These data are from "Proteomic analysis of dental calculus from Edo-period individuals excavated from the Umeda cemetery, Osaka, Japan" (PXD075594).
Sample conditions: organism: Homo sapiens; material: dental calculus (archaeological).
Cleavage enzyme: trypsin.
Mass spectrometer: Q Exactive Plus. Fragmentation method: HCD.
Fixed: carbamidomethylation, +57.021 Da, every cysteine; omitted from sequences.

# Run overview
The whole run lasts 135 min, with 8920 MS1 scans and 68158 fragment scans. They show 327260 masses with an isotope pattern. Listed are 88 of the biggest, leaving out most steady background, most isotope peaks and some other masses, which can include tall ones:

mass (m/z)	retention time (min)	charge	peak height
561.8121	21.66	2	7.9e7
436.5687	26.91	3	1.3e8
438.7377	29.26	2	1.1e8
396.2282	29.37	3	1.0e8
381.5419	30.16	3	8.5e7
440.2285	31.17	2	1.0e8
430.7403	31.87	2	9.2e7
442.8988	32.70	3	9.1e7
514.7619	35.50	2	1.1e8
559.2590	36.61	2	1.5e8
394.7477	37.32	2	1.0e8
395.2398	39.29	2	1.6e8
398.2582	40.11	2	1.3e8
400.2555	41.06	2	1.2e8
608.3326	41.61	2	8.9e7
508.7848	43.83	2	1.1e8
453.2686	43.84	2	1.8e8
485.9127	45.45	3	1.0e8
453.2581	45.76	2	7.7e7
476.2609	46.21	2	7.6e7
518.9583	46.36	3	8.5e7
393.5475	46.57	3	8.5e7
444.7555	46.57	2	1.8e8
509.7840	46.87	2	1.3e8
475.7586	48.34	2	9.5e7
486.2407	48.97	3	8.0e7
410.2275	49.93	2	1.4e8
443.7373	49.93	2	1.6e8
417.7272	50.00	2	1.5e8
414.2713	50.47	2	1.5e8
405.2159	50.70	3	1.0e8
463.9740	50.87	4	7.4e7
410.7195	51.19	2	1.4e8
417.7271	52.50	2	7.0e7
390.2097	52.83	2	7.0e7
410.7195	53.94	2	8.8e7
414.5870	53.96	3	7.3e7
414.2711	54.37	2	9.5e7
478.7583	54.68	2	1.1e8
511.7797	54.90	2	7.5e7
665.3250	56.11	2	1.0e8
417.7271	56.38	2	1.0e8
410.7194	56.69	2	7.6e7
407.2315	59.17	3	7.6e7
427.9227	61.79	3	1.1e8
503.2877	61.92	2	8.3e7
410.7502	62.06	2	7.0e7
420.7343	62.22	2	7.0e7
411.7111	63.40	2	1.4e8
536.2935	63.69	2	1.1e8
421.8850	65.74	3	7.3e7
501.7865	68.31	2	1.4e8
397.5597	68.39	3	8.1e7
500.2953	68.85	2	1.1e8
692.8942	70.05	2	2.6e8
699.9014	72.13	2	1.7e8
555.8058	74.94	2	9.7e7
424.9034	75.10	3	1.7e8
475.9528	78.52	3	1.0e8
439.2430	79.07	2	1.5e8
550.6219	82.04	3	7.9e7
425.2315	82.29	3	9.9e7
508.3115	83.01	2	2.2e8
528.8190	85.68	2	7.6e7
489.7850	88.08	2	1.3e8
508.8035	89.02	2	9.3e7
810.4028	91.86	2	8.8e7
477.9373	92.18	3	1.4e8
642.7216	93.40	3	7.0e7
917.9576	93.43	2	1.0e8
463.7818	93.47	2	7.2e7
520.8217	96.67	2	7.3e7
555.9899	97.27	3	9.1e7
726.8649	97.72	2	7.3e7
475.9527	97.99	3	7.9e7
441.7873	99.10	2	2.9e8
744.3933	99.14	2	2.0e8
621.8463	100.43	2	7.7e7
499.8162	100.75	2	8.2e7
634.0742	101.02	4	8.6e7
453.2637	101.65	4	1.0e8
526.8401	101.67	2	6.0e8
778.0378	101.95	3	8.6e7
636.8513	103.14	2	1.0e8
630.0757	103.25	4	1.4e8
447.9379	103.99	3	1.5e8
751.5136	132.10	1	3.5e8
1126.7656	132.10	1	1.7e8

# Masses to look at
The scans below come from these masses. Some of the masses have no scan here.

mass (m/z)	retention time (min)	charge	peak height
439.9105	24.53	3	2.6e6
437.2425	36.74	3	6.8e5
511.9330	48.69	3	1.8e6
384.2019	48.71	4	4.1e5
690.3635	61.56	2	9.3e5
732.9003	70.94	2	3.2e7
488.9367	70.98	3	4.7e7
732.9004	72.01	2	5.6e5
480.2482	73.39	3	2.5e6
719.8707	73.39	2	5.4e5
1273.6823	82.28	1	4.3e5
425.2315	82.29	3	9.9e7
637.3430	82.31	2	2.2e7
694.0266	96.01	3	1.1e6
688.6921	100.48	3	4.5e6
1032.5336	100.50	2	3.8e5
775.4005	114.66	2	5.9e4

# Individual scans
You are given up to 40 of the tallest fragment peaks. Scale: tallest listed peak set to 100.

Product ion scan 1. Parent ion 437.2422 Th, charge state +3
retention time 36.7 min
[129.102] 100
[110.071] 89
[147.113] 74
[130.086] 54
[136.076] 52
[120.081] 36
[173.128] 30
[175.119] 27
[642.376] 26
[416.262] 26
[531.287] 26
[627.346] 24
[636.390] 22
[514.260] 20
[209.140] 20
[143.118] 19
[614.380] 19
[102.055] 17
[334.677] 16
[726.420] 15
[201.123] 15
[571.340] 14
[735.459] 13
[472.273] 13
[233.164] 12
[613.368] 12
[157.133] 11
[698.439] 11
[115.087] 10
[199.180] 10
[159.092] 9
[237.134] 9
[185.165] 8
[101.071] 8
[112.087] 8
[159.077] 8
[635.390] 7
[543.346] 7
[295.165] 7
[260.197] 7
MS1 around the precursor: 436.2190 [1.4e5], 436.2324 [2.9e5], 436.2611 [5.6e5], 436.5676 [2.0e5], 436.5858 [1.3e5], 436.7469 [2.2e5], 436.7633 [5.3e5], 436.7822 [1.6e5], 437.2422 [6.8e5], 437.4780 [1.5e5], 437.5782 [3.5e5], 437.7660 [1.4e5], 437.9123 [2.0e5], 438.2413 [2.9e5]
Peaks accounted for: y1 175.12, y4 416.26, y5 531.29, y6^2+ 334.68, b4 472.27, b5 571.34, b6 642.38, y5-17 514.26, a5 543.35, a6 614.38, immonium H 110.07, immonium R-17 112.09
Top candidate: RLAMVAHDGIAR
Assignment confidence: 0.99

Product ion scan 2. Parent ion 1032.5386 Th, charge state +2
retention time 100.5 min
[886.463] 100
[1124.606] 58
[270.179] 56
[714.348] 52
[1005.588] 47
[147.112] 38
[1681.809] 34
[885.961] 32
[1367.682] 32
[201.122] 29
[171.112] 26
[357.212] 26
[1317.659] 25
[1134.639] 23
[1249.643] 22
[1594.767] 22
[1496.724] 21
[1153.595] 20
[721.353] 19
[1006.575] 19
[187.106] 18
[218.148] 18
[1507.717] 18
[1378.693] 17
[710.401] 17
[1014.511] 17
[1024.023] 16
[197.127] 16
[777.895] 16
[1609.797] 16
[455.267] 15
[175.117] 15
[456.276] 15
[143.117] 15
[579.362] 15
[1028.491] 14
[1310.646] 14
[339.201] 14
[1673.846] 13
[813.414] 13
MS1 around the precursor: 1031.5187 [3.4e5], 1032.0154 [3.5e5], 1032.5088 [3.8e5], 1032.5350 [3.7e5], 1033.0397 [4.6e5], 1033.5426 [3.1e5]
Peaks accounted for: y1 147.11, y4 579.36, y5 710.40, y8 1005.59, y9 1134.64, y10 1249.64, y11 1378.69, y12 1507.72, y13 1594.77, y14 1681.81, b2 171.11, b3 270.18, a2 143.12, precursor-17^2+ 1024.02
Top candidate: GLVLSSEEDEPVVMYLRK
Assignment confidence: 0.99

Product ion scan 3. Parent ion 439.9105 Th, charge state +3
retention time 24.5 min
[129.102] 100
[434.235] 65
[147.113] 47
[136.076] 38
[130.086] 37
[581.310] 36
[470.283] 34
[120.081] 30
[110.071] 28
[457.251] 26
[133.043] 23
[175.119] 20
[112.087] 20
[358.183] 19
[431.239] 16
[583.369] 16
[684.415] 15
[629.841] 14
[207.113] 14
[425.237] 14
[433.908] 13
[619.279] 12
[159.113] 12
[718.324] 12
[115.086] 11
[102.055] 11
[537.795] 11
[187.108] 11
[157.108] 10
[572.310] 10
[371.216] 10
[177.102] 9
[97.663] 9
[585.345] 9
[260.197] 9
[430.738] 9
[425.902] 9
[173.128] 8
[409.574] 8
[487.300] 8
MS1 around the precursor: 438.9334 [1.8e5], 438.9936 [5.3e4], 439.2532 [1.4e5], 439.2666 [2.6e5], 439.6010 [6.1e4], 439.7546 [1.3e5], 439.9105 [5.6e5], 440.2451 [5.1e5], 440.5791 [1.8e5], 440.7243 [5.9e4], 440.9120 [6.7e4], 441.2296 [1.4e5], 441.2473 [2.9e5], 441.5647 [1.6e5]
Peaks accounted for: y1 175.12, y7^2+ 431.24, y9^2+ 537.80, y10^2+ 581.31, b3 358.18, b4 457.25, b6 718.32, b10^2+ 572.31, y1-18 157.11, y3-17 371.22, y4-17 470.28, y5-17 583.37, y6-17 684.42, precursor-18^3+ 433.91, precursor-17^3+ 434.24, immonium R-17 112.09, immonium C(cam) 133.04
Top candidate: RSNVCTLVRGR
Assignment confidence: 0.99

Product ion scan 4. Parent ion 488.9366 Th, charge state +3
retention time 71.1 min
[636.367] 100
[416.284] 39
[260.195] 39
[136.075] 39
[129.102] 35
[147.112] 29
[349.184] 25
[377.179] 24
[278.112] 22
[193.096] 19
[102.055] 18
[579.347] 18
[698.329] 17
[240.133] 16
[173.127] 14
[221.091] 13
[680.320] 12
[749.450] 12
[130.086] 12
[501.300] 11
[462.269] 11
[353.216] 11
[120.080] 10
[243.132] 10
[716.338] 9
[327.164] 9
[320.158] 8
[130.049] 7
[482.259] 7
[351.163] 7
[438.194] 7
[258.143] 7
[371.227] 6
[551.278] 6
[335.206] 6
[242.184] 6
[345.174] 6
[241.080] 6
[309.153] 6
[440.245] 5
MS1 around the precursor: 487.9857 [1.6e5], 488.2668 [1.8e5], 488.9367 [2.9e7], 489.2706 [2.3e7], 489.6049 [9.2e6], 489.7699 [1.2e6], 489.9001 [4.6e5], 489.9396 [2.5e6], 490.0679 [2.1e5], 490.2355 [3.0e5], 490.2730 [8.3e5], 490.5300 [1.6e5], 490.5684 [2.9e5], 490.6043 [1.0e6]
Peaks accounted for: y1 147.11, y2 260.20, y4 416.28, y5 579.35, y6 636.37, y7 749.45, b2 258.14, b3 371.23, b6 716.34, y1-18 129.10, y1-17 130.09, y2-18 242.18, b2-18 240.13, b3-18 353.22, b4-18 482.26, b6-18 698.33, a1 102.06, GY-28 internal 193.10, GY internal 221.09, IE internal 243.13, GYG internal 278.11, YGV internal 320.16, GYGV internal 377.18, immonium Y 136.08
Top candidate: EKIEESLGYGVIK
Assignment confidence: 0.99

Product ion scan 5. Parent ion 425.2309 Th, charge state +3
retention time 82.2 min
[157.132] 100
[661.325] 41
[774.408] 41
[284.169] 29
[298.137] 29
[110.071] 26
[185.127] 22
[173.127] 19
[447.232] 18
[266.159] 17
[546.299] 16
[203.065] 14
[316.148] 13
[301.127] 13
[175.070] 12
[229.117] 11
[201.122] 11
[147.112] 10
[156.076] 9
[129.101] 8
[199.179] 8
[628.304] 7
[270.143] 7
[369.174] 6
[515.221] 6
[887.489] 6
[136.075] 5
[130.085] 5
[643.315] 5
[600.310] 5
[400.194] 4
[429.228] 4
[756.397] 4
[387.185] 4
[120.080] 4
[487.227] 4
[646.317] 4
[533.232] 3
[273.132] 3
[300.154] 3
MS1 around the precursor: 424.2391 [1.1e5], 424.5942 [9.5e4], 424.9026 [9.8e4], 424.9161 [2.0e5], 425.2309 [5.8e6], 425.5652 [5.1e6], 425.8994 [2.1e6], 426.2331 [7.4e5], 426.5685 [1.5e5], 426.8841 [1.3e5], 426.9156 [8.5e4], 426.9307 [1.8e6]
Peaks accounted for: y1 147.11, y2 284.17, y3 447.23, y4 546.30, y5 661.33, y6 774.41, y7 887.49, b2 185.13, b3 300.15, b4 387.19, y1-18 129.10, y1-17 130.09, y2-18 266.16, y5-18 643.32, y6-18 756.40, b4-18 369.17, a2 157.13, SI-28 internal 173.13, N[+0.9840]S-28 internal 175.07, SI internal 201.12, N[+0.9840]S internal 203.07, LN[+0.9840] internal 229.12, YH-28 internal 273.13, LN[+0.9840]S-18 internal 298.14, YH internal 301.13, LN[+0.9840]S internal 316.15, VYH internal 400.19, LN[+0.9840]SI internal 429.23, DVYH internal 515.22, immonium H 110.07, immonium Y 136.08
Top candidate: ALN[+0.9840]SIIDVYHK
Assignment confidence: 0.98

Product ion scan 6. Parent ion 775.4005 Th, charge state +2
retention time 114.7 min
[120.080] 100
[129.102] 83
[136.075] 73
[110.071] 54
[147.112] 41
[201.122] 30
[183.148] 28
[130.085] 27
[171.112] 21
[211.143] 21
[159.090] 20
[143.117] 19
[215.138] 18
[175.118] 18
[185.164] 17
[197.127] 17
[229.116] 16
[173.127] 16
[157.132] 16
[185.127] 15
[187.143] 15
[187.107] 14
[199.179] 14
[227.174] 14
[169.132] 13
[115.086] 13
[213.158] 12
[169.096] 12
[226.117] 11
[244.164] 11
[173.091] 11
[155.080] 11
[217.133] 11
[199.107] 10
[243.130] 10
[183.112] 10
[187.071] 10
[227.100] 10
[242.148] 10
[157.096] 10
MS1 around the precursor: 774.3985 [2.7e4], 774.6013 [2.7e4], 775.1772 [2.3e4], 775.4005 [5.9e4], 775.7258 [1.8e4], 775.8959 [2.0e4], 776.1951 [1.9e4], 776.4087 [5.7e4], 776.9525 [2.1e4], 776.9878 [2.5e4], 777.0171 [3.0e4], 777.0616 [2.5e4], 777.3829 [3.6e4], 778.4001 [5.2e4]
Peaks accounted for: none
Top candidate: unknown

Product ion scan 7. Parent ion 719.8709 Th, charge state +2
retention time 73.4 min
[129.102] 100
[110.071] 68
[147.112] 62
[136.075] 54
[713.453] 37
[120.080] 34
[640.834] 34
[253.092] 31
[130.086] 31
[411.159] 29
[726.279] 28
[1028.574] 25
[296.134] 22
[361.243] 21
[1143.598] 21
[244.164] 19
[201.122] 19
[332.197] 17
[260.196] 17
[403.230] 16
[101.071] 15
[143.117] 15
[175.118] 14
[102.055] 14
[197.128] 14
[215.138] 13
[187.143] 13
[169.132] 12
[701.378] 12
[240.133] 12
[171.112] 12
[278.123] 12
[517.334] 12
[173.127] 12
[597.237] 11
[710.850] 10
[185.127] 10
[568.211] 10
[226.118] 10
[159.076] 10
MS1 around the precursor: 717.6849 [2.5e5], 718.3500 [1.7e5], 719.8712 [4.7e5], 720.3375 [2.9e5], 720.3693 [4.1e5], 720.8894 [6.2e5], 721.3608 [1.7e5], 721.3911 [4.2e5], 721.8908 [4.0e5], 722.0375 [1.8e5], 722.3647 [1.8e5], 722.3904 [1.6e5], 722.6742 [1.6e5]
Peaks accounted for: y1 147.11, y2 260.20, y3 361.24, y5 517.33, y7 713.45, y9 1028.57, y10 1143.60, y11^2+ 640.83, b2 159.08, b3 296.13, b4 411.16, b5 597.24, b6 726.28, y1-18 129.10, y1-17 130.09, b3-18 278.12, PV-28 internal 169.13, VT-28 internal 173.13, TL-28 internal 187.14, PV internal 197.13, VT internal 201.12, TL internal 215.14, HD internal 253.09, HDWE internal 568.21, immonium E 102.06, immonium H 110.07
Top candidate: SAHDWEPVGVTLK
Assignment confidence: 0.99

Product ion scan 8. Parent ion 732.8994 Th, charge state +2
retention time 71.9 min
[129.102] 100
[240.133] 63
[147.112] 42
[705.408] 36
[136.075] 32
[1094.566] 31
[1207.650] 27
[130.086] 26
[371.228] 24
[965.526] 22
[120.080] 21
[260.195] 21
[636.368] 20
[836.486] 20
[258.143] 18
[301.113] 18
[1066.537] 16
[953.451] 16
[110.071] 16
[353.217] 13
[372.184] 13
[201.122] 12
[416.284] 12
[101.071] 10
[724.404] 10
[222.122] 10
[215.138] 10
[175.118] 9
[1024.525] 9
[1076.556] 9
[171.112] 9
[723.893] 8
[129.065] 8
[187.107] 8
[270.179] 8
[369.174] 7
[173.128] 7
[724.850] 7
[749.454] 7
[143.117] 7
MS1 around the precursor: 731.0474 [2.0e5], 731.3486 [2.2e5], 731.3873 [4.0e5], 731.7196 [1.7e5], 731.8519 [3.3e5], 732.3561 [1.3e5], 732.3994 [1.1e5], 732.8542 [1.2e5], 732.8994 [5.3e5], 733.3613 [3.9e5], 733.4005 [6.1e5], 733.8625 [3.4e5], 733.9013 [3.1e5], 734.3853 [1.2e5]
Same neutral mass as scan 4, in a different charge state. Shared peaks include scan 4's b2, b3, y1, y2, y4, y6 and y7.
Peaks accounted for: y1 147.11, y2 260.20, y4 416.28, y6 636.37, y7 749.45, y8 836.49, y9 965.53, y10 1094.57, y11 1207.65, b2 258.14, b3 371.23, y1-18 129.10, y1-17 130.09, y10-18 1076.56, b2-18 240.13, b3-18 353.22, precursor-18^2+ 723.89, LG-28 internal 143.12, LG internal 171.11, SL-28 internal 173.13, SL internal 201.12, GVI internal 270.18, immonium Y 136.08
Top candidate: EKIEESLGYGVIK
Assignment confidence: 0.99

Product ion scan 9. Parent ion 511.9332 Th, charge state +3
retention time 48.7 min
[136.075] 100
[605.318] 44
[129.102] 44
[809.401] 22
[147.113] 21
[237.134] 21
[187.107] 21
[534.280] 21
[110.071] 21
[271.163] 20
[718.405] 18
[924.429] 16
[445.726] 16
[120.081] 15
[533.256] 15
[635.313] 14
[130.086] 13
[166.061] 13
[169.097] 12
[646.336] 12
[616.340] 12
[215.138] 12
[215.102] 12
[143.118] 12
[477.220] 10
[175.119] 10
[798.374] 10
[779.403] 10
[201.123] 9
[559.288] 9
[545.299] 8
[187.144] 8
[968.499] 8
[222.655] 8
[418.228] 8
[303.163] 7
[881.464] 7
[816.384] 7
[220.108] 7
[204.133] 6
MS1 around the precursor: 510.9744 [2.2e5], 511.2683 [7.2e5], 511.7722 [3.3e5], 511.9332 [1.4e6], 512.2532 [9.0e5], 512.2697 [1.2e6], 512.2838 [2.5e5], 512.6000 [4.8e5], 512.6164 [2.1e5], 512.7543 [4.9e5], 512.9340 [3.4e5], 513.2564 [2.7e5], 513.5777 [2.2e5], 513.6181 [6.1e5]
Peaks accounted for: y1 147.11, y4 534.28, y5 605.32, y5^2+ 303.16, y6 718.41, y7 881.46, y8 968.50, b2 237.13, b7 816.38, y1-18 129.10, y1-17 130.09, b6-18 635.31, b7-18 798.37, IS internal 201.12, immonium H 110.07, immonium Y 136.08
Top candidate: VHTDISYLACARK
Assignment confidence: 0.99

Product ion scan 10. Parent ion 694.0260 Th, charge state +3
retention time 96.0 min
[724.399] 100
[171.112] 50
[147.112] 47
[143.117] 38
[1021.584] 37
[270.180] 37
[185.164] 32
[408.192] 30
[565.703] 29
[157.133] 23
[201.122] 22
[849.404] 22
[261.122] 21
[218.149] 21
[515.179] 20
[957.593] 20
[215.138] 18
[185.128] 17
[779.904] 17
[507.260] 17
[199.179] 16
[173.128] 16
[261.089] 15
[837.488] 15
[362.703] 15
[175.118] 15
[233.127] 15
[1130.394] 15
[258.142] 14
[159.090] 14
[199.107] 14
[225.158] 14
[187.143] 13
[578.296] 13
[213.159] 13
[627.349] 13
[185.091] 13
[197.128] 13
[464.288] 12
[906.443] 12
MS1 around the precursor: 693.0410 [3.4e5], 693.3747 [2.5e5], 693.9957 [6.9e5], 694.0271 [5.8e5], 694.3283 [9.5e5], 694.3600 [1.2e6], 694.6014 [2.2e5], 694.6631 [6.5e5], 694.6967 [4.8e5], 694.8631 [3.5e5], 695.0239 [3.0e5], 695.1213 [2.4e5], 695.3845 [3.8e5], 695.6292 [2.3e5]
Compared with scan 2, the neutral mass is about 15.99 Da heavier. Shared peaks include that scan's b2, b3 and y1. Moved by the same mass: that scan's y8 to 1021.58.
Peaks accounted for: y1 147.11, y8 1021.58, y14^2+ 849.40, b2 171.11, b3 270.18, a2 143.12
Top candidate: GLVLSSEEDEPVVM[+15.9949]YLRK
Assignment confidence: 0.90
Further peaks fit a co-eluting peptide: TPDSTHDM[+15.9949]GGDIIPYFVAK/3 at m/z 693.99, with b2 199.11, y2 218.15, y5 627.35, y6 724.40, y7 837.49, b11 1130.39

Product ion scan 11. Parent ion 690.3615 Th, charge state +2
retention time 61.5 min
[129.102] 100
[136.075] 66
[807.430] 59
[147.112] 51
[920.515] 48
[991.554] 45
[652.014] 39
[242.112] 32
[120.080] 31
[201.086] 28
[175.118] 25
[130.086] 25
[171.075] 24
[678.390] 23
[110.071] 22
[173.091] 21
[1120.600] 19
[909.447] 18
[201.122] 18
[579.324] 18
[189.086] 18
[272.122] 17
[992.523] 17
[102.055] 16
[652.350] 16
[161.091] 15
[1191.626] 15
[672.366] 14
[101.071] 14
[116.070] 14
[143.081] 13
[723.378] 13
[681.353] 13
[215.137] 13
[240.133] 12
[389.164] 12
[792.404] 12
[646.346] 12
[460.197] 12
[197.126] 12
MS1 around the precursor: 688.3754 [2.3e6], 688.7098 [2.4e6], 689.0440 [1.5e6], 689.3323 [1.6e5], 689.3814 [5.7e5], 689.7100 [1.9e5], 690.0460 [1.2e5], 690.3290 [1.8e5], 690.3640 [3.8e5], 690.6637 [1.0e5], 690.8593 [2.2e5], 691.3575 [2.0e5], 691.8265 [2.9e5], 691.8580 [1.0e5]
Peaks accounted for: y1 147.11, y4 579.32, y5 678.39, y6 807.43, y7 920.52, y8 991.55, y9 1120.60, y10 1191.63, b2 189.09, b4 389.16, b5 460.20, y1-18 129.10, y1-17 130.09, b2-18 171.08, b3-18 242.11, a2 161.09, precursor-18^2+ 681.35, TA internal 173.09, AE internal 201.09, AEA internal 272.12, immonium E 102.06, immonium F 120.08
Top candidate: STAEAIEVFREK
Assignment confidence: 0.99

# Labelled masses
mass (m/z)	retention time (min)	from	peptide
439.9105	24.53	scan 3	RSNVCTLVRGR
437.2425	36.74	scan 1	RLAMVAHDGIAR
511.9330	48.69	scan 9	VHTDISYLACARK
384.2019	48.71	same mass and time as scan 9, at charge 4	VHTDISYLACARK
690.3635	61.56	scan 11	STAEAIEVFREK
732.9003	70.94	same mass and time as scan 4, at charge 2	EKIEESLGYGVIK
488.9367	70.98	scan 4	EKIEESLGYGVIK
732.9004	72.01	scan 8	EKIEESLGYGVIK
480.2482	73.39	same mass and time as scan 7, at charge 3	SAHDWEPVGVTLK
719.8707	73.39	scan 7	SAHDWEPVGVTLK
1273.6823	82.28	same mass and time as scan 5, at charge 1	ALN[+0.9840]SIIDVYHK
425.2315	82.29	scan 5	ALN[+0.9840]SIIDVYHK
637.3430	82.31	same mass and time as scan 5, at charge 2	ALN[+0.9840]SIIDVYHK
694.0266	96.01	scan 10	GLVLSSEEDEPVVM[+15.9949]YLRK
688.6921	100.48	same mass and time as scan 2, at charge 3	GLVLSSEEDEPVVMYLRK
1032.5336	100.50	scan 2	GLVLSSEEDEPVVMYLRK
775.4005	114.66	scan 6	not assigned